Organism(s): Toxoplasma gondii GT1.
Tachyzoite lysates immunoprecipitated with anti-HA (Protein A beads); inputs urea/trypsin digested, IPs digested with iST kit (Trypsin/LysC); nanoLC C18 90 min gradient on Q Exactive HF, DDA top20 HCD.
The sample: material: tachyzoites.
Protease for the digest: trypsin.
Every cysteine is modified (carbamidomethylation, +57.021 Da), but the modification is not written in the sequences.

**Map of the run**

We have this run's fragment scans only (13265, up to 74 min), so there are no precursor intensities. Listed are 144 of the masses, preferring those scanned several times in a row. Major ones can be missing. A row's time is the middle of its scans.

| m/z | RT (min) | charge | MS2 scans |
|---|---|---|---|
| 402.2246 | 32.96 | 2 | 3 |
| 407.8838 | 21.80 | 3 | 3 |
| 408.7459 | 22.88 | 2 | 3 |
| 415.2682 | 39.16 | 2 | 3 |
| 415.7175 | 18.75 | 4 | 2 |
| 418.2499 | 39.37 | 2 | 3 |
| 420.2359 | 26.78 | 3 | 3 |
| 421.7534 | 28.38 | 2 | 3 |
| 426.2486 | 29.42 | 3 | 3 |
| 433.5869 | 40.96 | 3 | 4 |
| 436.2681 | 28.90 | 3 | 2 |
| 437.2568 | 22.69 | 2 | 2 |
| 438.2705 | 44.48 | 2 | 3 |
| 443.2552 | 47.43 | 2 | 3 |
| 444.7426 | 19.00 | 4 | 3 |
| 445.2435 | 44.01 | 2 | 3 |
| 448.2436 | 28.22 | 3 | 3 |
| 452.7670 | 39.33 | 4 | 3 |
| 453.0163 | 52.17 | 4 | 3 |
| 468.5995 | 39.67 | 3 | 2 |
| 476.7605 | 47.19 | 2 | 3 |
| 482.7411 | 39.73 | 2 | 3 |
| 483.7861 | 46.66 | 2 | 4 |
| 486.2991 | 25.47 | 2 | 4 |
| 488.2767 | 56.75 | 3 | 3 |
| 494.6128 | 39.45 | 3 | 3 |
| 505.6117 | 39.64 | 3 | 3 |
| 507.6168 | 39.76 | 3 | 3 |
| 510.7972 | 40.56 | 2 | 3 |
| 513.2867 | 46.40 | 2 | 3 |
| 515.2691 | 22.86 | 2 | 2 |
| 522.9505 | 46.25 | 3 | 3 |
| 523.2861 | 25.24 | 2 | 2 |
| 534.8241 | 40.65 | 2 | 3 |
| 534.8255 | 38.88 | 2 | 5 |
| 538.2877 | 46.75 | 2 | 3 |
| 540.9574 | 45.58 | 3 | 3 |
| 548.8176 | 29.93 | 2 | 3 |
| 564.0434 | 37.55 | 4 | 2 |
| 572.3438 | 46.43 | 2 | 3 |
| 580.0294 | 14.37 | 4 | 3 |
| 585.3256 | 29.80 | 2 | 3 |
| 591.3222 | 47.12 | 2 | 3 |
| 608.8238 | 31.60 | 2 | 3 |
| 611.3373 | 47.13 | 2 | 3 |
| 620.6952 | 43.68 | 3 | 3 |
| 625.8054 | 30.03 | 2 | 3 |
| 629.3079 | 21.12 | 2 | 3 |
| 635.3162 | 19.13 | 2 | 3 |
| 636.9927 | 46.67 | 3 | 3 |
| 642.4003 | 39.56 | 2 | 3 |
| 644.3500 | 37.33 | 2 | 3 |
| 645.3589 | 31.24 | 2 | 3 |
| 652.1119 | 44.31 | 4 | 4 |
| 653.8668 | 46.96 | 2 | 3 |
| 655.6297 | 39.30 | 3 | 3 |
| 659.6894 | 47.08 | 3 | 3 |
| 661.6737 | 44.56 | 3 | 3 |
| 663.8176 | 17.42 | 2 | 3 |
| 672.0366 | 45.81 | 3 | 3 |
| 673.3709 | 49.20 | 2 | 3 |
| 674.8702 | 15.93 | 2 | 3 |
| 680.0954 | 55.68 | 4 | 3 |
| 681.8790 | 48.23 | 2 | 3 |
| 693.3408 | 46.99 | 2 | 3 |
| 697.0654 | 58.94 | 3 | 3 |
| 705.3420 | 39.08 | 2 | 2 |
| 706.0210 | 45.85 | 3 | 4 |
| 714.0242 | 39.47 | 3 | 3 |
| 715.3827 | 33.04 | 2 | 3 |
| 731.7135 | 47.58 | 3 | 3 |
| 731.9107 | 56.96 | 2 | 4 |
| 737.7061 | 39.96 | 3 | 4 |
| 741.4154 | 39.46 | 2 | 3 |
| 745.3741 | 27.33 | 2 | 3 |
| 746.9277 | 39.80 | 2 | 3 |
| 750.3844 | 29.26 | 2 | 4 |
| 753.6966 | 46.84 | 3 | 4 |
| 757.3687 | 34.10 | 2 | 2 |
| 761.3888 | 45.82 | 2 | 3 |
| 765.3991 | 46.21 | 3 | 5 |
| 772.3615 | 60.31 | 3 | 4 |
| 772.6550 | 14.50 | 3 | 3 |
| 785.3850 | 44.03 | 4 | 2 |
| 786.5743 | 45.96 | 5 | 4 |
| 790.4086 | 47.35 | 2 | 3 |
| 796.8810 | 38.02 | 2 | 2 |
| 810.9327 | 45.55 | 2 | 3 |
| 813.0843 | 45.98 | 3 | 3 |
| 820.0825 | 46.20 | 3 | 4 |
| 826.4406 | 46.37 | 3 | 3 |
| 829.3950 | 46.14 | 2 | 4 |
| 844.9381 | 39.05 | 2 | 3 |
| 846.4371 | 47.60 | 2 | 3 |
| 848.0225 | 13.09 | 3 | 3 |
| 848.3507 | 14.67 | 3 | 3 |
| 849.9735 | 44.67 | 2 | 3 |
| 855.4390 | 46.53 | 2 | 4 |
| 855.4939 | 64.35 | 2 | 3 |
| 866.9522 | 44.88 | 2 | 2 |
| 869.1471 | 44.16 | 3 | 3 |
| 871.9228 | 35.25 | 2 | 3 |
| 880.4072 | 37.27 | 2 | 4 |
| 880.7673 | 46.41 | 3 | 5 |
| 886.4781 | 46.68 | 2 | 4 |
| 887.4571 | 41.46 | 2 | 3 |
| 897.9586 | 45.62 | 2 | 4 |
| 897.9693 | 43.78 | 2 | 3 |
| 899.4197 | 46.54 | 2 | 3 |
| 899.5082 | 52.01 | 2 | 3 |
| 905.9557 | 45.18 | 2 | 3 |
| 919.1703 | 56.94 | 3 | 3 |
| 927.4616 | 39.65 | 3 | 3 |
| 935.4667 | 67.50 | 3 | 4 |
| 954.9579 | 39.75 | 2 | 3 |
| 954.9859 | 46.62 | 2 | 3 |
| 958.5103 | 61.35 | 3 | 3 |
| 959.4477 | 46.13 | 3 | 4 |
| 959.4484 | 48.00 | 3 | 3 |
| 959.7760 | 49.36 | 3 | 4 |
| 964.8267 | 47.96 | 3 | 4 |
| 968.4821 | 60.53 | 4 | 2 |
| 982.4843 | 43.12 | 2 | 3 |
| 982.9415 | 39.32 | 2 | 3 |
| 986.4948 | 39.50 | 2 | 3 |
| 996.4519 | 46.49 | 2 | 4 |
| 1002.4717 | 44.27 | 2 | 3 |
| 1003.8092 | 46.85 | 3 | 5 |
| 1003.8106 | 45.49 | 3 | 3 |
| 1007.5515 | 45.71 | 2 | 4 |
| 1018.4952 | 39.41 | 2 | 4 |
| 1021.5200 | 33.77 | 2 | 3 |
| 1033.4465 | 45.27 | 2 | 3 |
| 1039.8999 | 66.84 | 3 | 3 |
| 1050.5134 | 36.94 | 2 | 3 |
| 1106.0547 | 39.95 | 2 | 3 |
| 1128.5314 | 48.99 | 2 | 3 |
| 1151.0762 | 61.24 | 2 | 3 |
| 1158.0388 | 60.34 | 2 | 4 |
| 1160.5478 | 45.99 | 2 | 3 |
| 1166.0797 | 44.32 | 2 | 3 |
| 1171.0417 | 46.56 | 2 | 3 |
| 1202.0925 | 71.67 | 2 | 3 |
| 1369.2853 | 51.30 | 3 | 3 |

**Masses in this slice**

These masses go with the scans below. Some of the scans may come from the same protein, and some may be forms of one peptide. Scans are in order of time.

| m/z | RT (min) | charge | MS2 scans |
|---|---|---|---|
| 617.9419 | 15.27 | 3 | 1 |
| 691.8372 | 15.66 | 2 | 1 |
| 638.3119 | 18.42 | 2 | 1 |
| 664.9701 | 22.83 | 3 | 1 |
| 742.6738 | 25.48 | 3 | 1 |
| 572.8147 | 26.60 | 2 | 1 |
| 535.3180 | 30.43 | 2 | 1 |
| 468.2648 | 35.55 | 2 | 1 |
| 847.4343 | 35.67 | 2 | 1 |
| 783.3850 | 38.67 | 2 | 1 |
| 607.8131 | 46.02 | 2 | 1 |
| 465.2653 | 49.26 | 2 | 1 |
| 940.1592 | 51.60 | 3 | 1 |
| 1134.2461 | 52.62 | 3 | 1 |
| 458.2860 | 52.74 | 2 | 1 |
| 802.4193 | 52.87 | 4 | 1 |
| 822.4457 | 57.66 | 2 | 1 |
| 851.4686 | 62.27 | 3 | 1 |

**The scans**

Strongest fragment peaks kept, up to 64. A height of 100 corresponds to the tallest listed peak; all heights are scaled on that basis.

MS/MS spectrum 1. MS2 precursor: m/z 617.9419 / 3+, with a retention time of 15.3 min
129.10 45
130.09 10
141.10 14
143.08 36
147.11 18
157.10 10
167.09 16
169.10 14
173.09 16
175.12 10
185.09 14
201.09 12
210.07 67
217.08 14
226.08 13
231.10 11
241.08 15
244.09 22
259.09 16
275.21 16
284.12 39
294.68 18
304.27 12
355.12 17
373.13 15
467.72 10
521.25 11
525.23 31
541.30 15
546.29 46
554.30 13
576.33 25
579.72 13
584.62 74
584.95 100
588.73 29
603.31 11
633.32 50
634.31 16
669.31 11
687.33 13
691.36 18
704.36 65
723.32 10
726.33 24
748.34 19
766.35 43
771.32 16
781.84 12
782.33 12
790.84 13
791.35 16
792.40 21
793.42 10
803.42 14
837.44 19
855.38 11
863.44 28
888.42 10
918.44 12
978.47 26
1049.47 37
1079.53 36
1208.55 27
Possible peptides: {"AAEENEETDATDTAEKK": 0.99}
From: MIF4G-like type 2 domain-containing protein (TGGT1_249610, S7WG84)
Ions assigned:
129.10	y1-H2O
130.09	y1-NH3
143.08	b2
147.11	y1
275.21	y2
355.12	internal-EEN-H2O
373.13	internal-EEN
576.33	y5
669.31	y12++
691.36	y6
726.33	y13++
781.84	y14-H2O++
782.33	y14-NH3++
790.84	y14++
791.35	y14++ M+1
792.40	y7
855.38	y15++
863.44	y8
978.47	y9
1079.53	y10
1208.55	y11

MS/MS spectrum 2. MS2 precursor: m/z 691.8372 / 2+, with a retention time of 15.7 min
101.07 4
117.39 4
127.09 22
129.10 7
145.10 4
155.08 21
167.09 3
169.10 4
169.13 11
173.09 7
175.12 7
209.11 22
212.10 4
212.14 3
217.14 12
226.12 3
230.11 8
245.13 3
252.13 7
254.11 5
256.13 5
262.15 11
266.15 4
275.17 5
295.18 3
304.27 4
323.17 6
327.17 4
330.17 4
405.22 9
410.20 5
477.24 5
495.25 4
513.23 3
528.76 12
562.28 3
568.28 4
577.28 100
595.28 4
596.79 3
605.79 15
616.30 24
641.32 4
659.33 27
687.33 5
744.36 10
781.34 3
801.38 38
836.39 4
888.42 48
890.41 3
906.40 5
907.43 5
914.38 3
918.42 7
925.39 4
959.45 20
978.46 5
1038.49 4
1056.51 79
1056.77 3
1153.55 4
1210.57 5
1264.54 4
Possible peptides: {"TAGPPASGGAPQESR": 0.99}
From: Leucine-rich repeat protein LRR1 (TGGT1_267550, S7VW23)
Ions assigned:
101.07	Imm-Q
145.10	a2
155.08	b2-H2O
169.10	internal-PA
173.09	b2
175.12	y1
212.10	b3-H2O
226.12	internal-PQ
230.11	b3
252.13	internal-GPP
256.13	internal-PAS
262.15	y2
266.15	internal-PPA
323.17	internal-AGPP
327.17	b4
410.20	internal-PPASG
477.24	b6-H2O
495.25	b6
528.76	y11++
568.28	y12-H2O++
577.28	y12++
596.79	y13-H2O++
605.79	y13++
616.30	y5
687.33	y6
744.36	y7
801.38	y8
888.42	y9
959.45	y10
1038.49	y11-H2O
1056.51	y11
1153.55	y12
1210.57	y13

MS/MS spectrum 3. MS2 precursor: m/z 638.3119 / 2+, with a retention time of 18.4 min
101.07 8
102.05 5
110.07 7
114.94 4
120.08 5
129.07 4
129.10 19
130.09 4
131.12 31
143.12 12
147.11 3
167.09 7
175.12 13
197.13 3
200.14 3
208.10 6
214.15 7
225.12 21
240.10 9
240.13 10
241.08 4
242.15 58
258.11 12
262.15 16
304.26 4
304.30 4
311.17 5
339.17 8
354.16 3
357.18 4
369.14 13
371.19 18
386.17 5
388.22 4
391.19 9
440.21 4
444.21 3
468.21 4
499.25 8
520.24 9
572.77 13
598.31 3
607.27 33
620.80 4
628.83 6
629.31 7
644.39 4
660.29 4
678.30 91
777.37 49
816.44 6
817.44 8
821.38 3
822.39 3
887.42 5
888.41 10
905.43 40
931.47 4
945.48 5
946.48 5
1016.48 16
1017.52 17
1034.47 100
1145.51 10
Possible peptides: {"LQEQVASEESR": 0.99}
From: Ribosomal RNA-processing protein 14/surfeit locus protein 6 C-terminal domain-containing protein (TGGT1_316350, A0A125YJ31)
Ions assigned:
101.07	Imm-Q
102.05	Imm-E
175.12	y1
214.15	a2
225.12	b2-NH3
240.10	internal-QE-H2O
242.15	b2
258.11	internal-QE
262.15	y2
339.17	internal-EQV-H2O
354.16	b3-NH3
357.18	internal-EQV
371.19	b3
386.17	internal-QEQ
391.19	y3
444.21	y8-H2O++
499.25	b4
520.24	y4
572.77	y10-H2O++
598.31	b5
607.27	y5
629.31	precursor-H2O++
660.29	y6-H2O
678.30	y6
777.37	y7
887.42	y8-H2O
888.41	y8-NH3
905.43	y8
1034.47	y9
1145.51	y10-NH3

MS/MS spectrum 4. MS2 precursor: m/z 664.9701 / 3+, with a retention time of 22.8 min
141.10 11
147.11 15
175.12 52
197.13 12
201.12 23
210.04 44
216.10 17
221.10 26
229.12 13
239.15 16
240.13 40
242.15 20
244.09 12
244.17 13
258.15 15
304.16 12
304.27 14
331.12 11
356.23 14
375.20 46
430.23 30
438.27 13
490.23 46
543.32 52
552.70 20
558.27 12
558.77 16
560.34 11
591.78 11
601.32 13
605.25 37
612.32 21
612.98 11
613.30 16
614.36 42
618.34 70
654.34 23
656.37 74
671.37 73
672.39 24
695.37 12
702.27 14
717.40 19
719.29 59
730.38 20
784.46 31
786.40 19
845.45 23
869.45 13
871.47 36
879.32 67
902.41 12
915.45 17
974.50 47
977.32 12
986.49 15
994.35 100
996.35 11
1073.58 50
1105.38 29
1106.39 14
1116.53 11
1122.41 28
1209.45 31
Possible peptides: {"KETALQLSQDCNDDAER": 0.99}
From: MIF4G-like type 2 domain-containing protein (TGGT1_249610, S7WG84)
Ions assigned:
175.12	y1
201.12	internal-LS
216.10	internal-SQ
240.13	b2-H2O
242.15	internal-LQ
244.09	internal-QD
258.15	b2
304.16	y2
331.12	internal-SQD
375.20	y3
430.23	b4
490.23	y4
543.32	b5
552.70	y9-H2O++
605.25	y5
654.34	b6-NH3
671.37	b6
702.27	y6-NH3
719.29	y6
784.46	b7
879.32	y7
977.32	y8-NH3
994.35	y8
1105.38	y9-NH3
1122.41	y9
1209.45	y10

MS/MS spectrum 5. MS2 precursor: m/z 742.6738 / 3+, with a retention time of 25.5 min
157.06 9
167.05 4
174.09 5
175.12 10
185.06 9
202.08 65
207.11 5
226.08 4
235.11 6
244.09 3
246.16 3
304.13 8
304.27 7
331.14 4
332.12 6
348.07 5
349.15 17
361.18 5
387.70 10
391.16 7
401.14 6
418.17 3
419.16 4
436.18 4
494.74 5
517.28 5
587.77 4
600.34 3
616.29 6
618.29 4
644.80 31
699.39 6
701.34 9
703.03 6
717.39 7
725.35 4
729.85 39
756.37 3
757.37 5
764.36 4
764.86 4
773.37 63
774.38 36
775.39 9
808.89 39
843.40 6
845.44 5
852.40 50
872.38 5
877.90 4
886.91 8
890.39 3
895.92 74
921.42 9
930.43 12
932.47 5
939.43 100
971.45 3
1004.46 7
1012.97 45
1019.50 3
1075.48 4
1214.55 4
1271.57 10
Possible peptides: {"SNFSSSASGLGGGEVDQERGER": 0.99}
From: FHA domain-containing protein (TGGT1_267600, S7VQ61)
Ions assigned:
174.09	a2
175.12	y1
185.06	b2-NH3
202.08	b2
207.11	internal-FS-CO
235.11	internal-FS
244.09	internal-DQ
331.14	b3-H2O
332.12	b3-NH3
349.15	b3
361.18	y3
387.70	y6++
418.17	b4-H2O
419.16	b4-NH3
436.18	b4
494.74	y8++
517.28	y4
587.77	y10++
616.29	y11++
644.80	y12++
701.34	y13++
729.85	y14++
756.37	y6-H2O
764.36	y15-H2O++
764.86	y15-NH3++
773.37	y15++
774.38	y6
808.89	y16++
843.40	y17-H2O++
852.40	y17++
872.38	y7-NH3
886.91	y18-H2O++
895.92	y18++
930.43	y19-H2O++
939.43	y19++
971.45	y8-NH3
1004.46	y20-NH3++
1012.97	y20++
1271.57	y12-NH3

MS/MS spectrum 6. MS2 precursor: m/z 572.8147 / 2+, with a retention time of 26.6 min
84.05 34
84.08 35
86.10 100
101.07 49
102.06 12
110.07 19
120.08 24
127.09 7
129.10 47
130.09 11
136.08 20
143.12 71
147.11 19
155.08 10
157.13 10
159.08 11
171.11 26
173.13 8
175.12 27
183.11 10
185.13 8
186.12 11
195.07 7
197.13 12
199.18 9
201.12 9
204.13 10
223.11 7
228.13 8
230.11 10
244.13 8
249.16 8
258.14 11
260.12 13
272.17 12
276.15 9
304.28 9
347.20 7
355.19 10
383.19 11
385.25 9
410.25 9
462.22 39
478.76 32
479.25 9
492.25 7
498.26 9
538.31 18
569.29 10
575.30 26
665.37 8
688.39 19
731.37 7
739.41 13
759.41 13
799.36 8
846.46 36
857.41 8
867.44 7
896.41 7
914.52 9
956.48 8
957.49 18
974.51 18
Possible peptides: {"AVQSALLGEEK": 0.99}
From: FHA domain-containing protein (TGGT1_267600, S7VQ61)
Ions assigned:
84.05	Imm-E-H2O
84.08	Imm-K-NH3
86.10	Imm-L/I
101.07	Imm-Q
102.06	Imm-E
129.10	y1-H2O
130.09	y1-NH3
143.12	a2
147.11	y1
157.13	internal-AL-CO
159.08	internal-SA
171.11	b2
185.13	internal-AL
228.13	internal-VQ
258.14	y2-H2O
276.15	y2
462.22	y4
478.76	y9-H2O++
479.25	y9-NH3++
575.30	y5
688.39	y6
846.46	y8
957.49	y9-NH3
974.51	y9

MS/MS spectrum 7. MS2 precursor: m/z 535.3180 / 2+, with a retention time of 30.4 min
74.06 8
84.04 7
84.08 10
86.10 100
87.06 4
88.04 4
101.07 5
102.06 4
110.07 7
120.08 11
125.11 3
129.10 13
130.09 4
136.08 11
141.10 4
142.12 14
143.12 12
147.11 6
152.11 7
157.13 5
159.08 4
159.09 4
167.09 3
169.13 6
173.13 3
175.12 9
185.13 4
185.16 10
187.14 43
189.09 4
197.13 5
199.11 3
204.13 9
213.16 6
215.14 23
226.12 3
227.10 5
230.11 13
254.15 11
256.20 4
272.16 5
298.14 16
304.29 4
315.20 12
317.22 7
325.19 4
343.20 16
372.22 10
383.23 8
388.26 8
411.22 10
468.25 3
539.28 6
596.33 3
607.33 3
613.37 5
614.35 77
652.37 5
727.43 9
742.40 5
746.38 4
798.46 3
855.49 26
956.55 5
Possible peptides: {"LTGAIPEAIGK": 0.99}
From: Leucine-rich repeat protein LRR1 (TGGT1_267550, S7VW23)
Ions assigned:
74.06	Imm-T
84.04	Imm-E-H2O
84.08	Imm-K-NH3
86.10	Imm-L/I
102.06	Imm-E
129.10	y1-H2O
130.09	y1-NH3
147.11	y1
157.13	internal-AI-CO
159.08	internal-TG
185.13	internal-AI
187.14	a2
197.13	b2-H2O
199.11	internal-PE-CO
204.13	y2
215.14	b2
227.10	internal-PE
230.11	internal-TGA
254.15	b3-H2O
272.16	b3
298.14	internal-PEA
315.20	a4
317.22	y3
325.19	b4-H2O
343.20	b4
388.26	y4
411.22	internal-AIPE
468.25	internal-PEAIG
596.33	y6-H2O
614.35	y6
727.43	y7
798.46	y8
855.49	y9
956.55	y10

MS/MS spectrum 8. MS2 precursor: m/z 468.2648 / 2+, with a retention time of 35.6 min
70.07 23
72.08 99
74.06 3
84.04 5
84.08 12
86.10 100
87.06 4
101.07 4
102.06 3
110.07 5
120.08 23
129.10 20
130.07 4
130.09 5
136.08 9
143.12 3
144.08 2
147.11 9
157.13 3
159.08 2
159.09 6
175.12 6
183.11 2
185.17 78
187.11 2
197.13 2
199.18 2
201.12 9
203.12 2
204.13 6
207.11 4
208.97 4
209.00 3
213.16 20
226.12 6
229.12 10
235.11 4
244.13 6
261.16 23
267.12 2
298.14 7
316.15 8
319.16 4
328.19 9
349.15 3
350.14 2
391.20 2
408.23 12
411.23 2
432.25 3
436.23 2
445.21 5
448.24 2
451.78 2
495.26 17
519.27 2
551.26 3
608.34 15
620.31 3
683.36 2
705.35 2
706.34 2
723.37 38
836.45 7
Possible peptides: {"VLDLSFNK": 0.99}
From: Leucine-rich repeat protein LRR1 (TGGT1_267550, S7VW23)
Ions assigned:
72.08	Imm-V
84.08	Imm-K-NH3
86.10	Imm-L/I
87.06	Imm-N
120.08	Imm-F
129.10	y1-H2O
130.09	y1-NH3
147.11	y1
183.11	internal-LS-H2O
185.17	a2
201.12	internal-LS
207.11	internal-SF-CO
213.16	b2
229.12	internal-LD
235.11	internal-SF
244.13	y2-NH3
261.16	y2
298.14	internal-DLS-H2O
316.15	internal-DLS
328.19	b3
349.15	internal-SFN
391.20	y3-NH3
408.23	y3
495.26	y4
608.34	y5
705.35	y6-H2O
706.34	y6-NH3
723.37	y6
836.45	y7

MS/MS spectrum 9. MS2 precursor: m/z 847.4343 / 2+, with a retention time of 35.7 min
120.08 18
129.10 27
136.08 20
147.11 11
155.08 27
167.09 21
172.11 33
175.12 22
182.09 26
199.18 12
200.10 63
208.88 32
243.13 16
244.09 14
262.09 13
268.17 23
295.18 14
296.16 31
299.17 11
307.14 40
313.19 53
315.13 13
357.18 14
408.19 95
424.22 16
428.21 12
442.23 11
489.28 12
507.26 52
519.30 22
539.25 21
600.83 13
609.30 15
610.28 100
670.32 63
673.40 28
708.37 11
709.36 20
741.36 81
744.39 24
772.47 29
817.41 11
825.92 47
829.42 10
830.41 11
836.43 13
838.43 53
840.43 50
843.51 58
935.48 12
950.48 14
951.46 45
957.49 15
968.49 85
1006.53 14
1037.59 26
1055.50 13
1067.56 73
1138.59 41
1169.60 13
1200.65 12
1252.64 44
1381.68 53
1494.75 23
Possible peptides: {"QAIENAVQVAYVTCK": 0.99}
From: Divalent cation tolerance protein, CutA1 family protein (TGGT1_224910, S7WC96)
Ions assigned:
129.10	y1-H2O
136.08	Imm-Y
147.11	y1
172.11	a2
182.09	b2-H2O
200.10	b2
243.13	internal-IE
244.09	internal-EN
262.09	internal-TC
295.18	b3-H2O
296.16	b3-NH3
299.17	internal-AVQ
307.14	y2
313.19	b3
315.13	internal-ENA
357.18	internal-IEN
408.19	y3
424.22	b4-H2O
428.21	internal-AIEN
442.23	b4
507.26	y4
539.25	b5-NH3
609.30	b6-H2O
610.28	b6-NH3
670.32	y5
708.37	b7-H2O
709.36	b7-NH3
741.36	y6
836.43	b8-H2O
838.43	precursor-H2O++
840.43	y7
950.48	y8-H2O
951.46	y8-NH3
968.49	y8
1006.53	b10-H2O
1067.56	y9
1138.59	y10
1169.60	b11-H2O
1252.64	y11
1381.68	y12
1494.75	y13

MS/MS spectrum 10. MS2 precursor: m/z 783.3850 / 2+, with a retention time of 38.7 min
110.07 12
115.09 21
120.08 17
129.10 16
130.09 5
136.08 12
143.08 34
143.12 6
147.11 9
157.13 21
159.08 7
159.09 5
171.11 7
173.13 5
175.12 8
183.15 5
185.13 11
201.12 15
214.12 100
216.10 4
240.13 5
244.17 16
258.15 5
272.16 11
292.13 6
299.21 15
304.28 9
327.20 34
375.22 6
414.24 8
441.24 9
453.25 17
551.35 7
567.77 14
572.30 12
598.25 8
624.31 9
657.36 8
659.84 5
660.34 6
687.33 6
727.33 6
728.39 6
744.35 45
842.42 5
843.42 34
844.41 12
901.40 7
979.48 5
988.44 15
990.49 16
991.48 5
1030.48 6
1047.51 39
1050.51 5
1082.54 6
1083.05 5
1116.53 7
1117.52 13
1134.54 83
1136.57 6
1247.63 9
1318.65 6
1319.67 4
Possible peptides: no confident match

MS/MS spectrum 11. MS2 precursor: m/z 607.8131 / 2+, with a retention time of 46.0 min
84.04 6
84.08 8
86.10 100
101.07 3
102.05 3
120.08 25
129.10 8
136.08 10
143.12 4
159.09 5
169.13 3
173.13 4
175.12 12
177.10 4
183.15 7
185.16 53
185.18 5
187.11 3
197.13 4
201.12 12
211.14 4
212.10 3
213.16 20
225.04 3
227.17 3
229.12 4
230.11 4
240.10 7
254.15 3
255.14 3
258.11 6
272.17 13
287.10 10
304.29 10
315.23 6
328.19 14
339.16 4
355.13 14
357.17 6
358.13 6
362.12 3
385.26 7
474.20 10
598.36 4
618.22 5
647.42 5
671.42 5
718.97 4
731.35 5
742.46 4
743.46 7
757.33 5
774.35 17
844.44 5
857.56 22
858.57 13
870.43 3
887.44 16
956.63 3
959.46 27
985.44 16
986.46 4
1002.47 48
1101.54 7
Possible peptides: not identified

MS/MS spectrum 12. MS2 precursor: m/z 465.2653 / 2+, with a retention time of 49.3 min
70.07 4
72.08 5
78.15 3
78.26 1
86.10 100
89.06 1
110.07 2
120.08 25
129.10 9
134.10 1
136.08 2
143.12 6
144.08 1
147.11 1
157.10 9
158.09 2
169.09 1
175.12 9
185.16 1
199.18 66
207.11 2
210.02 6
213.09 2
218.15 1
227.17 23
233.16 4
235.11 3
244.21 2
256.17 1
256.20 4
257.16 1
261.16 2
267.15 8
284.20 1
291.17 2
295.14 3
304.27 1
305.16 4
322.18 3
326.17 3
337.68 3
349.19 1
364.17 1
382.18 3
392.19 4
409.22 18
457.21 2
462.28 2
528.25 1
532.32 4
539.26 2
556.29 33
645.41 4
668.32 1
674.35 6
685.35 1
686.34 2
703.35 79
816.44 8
Possible peptides: {"LLFFSFR": 0.99}
From: MIF4G-like type 2 domain-containing protein (TGGT1_249610, S7WG84)
Ions assigned:
86.10	Imm-L/I
120.08	Imm-F
158.09	y1-NH3
175.12	y1
199.18	a2
207.11	internal-FS-CO
227.17	b2
233.16	internal-LF-CO
235.11	internal-FS
261.16	internal-LF
267.15	internal-FF-CO
295.14	internal-FF
305.16	y2-NH3
322.18	y2
364.17	internal-FFS-H2O
382.18	internal-FFS
392.19	y3-NH3
409.22	y3
539.26	y4-NH3
556.29	y4
685.35	y5-H2O
703.35	y5
816.44	y6

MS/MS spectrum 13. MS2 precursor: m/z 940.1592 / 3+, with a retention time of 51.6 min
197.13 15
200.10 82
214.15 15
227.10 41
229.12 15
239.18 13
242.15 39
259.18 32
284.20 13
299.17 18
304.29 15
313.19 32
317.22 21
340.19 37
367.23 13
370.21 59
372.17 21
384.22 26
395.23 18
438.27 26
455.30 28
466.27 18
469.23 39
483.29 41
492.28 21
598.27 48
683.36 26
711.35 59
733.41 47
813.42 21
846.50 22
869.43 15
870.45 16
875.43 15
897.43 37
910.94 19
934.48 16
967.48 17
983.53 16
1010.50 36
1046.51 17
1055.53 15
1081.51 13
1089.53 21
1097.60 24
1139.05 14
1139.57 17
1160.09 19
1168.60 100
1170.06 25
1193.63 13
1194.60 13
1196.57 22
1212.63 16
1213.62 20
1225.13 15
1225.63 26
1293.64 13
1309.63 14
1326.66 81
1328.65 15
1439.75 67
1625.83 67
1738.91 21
Possible peptides: {"AVAQLPELEELWINDNHISSLEAVK": 0.99}
From: Leucine-rich repeat protein LRR1 (TGGT1_267550, S7VW23)
Ions assigned:
200.10	internal-AQ
214.15	a3
227.10	internal-PE
242.15	b3
299.17	internal-VAQ
313.19	internal-AQL
317.22	y3
340.19	internal-LPE
370.21	b4
372.17	internal-ELE
455.30	a5
466.27	b5-NH3
469.23	internal-PELE
483.29	b5
492.28	y9++
598.27	internal-PELEE
711.35	internal-PELEEL
733.41	y7
813.42	y14++
846.50	y8
934.48	y16++
1055.53	y18++
1097.60	y10
1160.09	y20-NH3++
1168.60	y20++
1193.63	b11
1194.60	y11-H2O
1212.63	y11
1213.62	y11 M+1
1225.13	y21++
1225.63	y21++ M+1
1309.63	y12-NH3
1326.66	y12
1439.75	y13
1625.83	y14
1738.91	y15

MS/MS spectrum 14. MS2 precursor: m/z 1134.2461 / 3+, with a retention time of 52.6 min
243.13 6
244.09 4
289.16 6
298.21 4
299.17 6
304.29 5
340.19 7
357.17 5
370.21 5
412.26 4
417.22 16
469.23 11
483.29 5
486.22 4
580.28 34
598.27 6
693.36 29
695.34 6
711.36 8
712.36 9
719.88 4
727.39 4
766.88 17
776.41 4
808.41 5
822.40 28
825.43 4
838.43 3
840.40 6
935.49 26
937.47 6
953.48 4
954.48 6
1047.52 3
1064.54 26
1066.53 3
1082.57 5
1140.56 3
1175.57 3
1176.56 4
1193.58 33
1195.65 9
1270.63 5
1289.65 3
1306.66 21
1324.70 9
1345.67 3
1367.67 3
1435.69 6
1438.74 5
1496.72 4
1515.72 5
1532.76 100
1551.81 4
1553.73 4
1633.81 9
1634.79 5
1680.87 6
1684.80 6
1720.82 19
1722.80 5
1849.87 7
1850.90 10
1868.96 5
Possible peptides: {"LALNANDIEKIENLESTPELEELELYQNR": 0.99}
From: Leucine-rich repeat protein LRR1 (TGGT1_267550, S7VW23)
Ions assigned:
243.13	internal-IE
244.09	internal-EN
289.16	y2
298.21	b3
299.17	internal-ALN
340.19	internal-PEL
357.17	internal-IEN
370.21	internal-ALNA
412.26	b4
417.22	y3
469.23	internal-PELE
483.29	b5
486.22	internal-ENLE
580.28	y4
598.27	internal-PELEE
693.36	y5
695.34	b7-NH3
711.36	b13-NH3++
712.36	b7
719.88	b13++
766.88	y12++
776.41	b14++
808.41	b8-NH3
822.40	y6
825.43	b8
935.49	y7
937.47	b9-NH3
954.48	b9
1047.52	y8-NH3
1064.54	y8
1082.57	b10
1175.57	y9-H2O
1176.56	y9-NH3
1193.58	y9
1195.65	b11
1289.65	y10-NH3
1306.66	y10
1324.70	b12
1345.67	b24-H2O++
1435.69	y11
1438.74	b13
1515.72	y12-NH3
1532.76	y12
1551.81	b14
1633.81	y13
1680.87	b15
1720.82	y14
1849.87	y15
1868.96	b17

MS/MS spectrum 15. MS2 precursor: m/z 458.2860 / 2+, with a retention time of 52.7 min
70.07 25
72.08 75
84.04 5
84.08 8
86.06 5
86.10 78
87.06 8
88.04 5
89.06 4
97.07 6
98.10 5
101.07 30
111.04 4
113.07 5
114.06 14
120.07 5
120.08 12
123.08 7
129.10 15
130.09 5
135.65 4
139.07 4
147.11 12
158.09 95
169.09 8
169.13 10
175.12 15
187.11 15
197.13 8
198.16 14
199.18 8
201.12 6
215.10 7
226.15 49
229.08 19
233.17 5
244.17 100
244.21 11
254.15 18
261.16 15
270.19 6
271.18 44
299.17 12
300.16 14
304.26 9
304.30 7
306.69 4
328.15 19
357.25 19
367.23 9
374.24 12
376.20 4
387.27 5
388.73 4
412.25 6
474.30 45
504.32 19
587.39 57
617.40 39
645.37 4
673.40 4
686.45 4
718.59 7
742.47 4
Possible peptides: no confident match

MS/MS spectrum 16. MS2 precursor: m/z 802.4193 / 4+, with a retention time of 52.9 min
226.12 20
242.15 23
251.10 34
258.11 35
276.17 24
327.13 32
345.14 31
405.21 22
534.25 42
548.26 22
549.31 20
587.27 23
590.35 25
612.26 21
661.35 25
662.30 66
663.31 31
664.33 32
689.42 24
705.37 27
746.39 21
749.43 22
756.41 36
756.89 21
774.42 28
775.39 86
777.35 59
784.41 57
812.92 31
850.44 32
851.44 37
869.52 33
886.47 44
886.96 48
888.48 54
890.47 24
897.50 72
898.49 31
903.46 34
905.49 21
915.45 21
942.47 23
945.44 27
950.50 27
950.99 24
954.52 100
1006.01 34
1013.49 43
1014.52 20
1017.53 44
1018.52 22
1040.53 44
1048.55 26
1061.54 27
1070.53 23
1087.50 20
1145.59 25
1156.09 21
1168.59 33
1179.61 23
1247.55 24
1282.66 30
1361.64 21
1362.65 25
Possible peptides: {"LCRPGSILGPQQQFLTEIQHELLQMNR": 0.99}
From: protein-tyrosine-phosphatase (TGGT1_314430, S7W2B2)
Ions assigned:
548.26	y4
661.35	y5
756.41	a7
774.42	y6
784.41	b7
812.92	y13++
886.47	y14++
890.47	b16-NH3++
897.50	b8
903.46	y7
950.50	y15++
954.52	b9
1006.01	y16-NH3++
1014.52	y16++
1040.53	y8
1168.59	y9
1179.61	b11

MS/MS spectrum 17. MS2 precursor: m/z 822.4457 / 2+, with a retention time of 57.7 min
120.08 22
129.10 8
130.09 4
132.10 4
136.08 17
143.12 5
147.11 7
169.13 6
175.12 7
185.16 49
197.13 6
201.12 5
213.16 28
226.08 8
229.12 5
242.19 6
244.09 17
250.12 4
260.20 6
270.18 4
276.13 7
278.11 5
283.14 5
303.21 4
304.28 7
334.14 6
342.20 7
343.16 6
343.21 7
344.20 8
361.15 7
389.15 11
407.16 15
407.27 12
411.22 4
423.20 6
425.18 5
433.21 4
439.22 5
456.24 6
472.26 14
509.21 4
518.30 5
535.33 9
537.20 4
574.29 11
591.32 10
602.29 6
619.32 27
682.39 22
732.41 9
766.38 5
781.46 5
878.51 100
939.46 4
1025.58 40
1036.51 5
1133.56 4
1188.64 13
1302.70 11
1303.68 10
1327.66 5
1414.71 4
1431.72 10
Possible peptides: {"LVENYFPVFQFLK": 0.99}
From: MIF4G-like type 2 domain-containing protein (TGGT1_249610, S7WG84)
Ions assigned:
120.08	Imm-F
129.10	y1-H2O
130.09	y1-NH3
136.08	Imm-Y
147.11	y1
169.13	internal-PV-CO
185.16	a2
197.13	internal-PV
201.12	internal-VE-CO
213.16	b2
226.08	internal-EN-H2O
229.12	internal-VE
242.19	y2-H2O
244.09	internal-EN
250.12	internal-NY-CO
260.20	y2
276.13	internal-FQ
278.11	internal-NY
342.20	b3
343.16	internal-VEN
344.20	internal-FPV
389.15	internal-ENY-H2O
407.16	internal-ENY
407.27	y3
423.20	internal-FQF
425.18	internal-NYF
439.22	b4-NH3
456.24	b4
472.26	internal-PVFQ
518.30	y4-NH3
535.33	y4
602.29	b5-NH3
619.32	b5
682.39	y5
732.41	internal-PVFQFL
766.38	b6
781.46	y6
878.51	y7
1025.58	y8
1188.64	y9
1302.70	y10
1414.71	y11-NH3
1431.72	y11

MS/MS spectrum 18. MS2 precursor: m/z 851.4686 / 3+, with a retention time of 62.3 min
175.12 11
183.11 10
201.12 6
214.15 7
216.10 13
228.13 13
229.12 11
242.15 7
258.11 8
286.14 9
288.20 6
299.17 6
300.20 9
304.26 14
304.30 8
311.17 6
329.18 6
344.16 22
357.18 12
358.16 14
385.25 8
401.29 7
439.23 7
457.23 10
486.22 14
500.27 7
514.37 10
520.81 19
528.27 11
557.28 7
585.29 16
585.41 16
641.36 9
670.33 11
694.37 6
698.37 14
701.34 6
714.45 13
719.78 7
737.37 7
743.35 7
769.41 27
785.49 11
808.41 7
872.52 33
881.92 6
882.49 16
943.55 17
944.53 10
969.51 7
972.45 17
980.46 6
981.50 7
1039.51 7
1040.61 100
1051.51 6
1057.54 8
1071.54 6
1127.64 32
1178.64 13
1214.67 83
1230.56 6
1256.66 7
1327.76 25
Possible peptides: {"GAVEEVLALSQQISSPASAEALLLR": 0.99}
From: MIF4G-like type 2 domain-containing protein (TGGT1_249610, S7WG84)
Ions assigned:
175.12	y1
183.11	internal-LS-H2O
201.12	internal-LS
214.15	internal-QI-CO
216.10	internal-SQ
228.13	b3
229.12	internal-VE
242.15	internal-QI
288.20	y2
329.18	a4
344.16	internal-SQQ
357.18	b4
358.16	internal-VEE
401.29	y3
486.22	b5
514.37	y4
520.81	y10++
585.29	b6
585.41	y5
698.37	b7
714.45	y6
769.41	b8
785.49	y7
872.52	y8
882.49	b9
943.55	y9
1040.61	y10
1127.64	y11
1214.67	y12
1327.76	y13

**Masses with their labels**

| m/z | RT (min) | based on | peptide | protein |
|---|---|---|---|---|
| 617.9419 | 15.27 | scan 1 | AAEENEETDATDTAEKK | MIF4G-like type 2 domain-containing protein (S7WG84) |
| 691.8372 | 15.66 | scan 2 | TAGPPASGGAPQESR | Leucine-rich repeat protein LRR1 (S7VW23) |
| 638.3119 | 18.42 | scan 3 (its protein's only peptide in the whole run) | LQEQVASEESR | Ribosomal RNA-processing protein 14/surfeit locus protein 6 C-terminal domain-containing protein (A0A125YJ31) (rests on one peptide) |
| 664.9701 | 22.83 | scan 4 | KETALQLSQDCNDDAER | MIF4G-like type 2 domain-containing protein (S7WG84) |
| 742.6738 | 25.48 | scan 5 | SNFSSSASGLGGGEVDQERGER | FHA domain-containing protein (S7VQ61) |
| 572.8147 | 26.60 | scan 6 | AVQSALLGEEK | FHA domain-containing protein (S7VQ61) |
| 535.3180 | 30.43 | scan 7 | LTGAIPEAIGK | Leucine-rich repeat protein LRR1 (S7VW23) |
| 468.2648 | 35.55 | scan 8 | VLDLSFNK | Leucine-rich repeat protein LRR1 (S7VW23) |
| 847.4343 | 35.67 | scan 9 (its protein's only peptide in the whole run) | QAIENAVQVAYVTCK | Divalent cation tolerance protein, CutA1 family protein (S7WC96) (rests on one peptide) |
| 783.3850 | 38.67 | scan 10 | unassigned | - |
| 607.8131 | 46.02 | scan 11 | unassigned | - |
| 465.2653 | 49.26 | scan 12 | LLFFSFR | MIF4G-like type 2 domain-containing protein (S7WG84) |
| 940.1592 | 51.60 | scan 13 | AVAQLPELEELWINDNHISSLEAVK | Leucine-rich repeat protein LRR1 (S7VW23) |
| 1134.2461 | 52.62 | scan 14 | LALNANDIEKIENLESTPELEELELYQNR | Leucine-rich repeat protein LRR1 (S7VW23) |
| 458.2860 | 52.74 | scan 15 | unassigned | - |
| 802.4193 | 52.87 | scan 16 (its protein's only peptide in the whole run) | LCRPGSILGPQQQFLTEIQHELLQMNR | protein-tyrosine-phosphatase (S7W2B2) (rests on one peptide) |
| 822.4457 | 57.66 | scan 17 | LVENYFPVFQFLK | MIF4G-like type 2 domain-containing protein (S7WG84) |
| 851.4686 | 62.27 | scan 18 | GAVEEVLALSQQISSPASAEALLLR | MIF4G-like type 2 domain-containing protein (S7WG84) |

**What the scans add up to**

- Scans 1, 4, 12, 17 and 18: 5 peptides of MIF4G-like type 2 domain-containing protein (TGGT1_249610, S7WG84). These scans cover residues 210-226, 373-397, 737-743, 927-939 and 1067-1083 of its 1208 residues.
- Scans 2, 7, 8, 13 and 14: 5 peptides of Leucine-rich repeat protein LRR1 (TGGT1_267550, S7VW23). These scans cover residues 7-21, 81-109, 124-131, 243-253 and 272-296 of its 369 residues.
- Scans 5 and 6: 2 peptides of FHA domain-containing protein (TGGT1_267600, S7VQ61). These scans cover residues 393-403 and 491-512 of its 732 residues.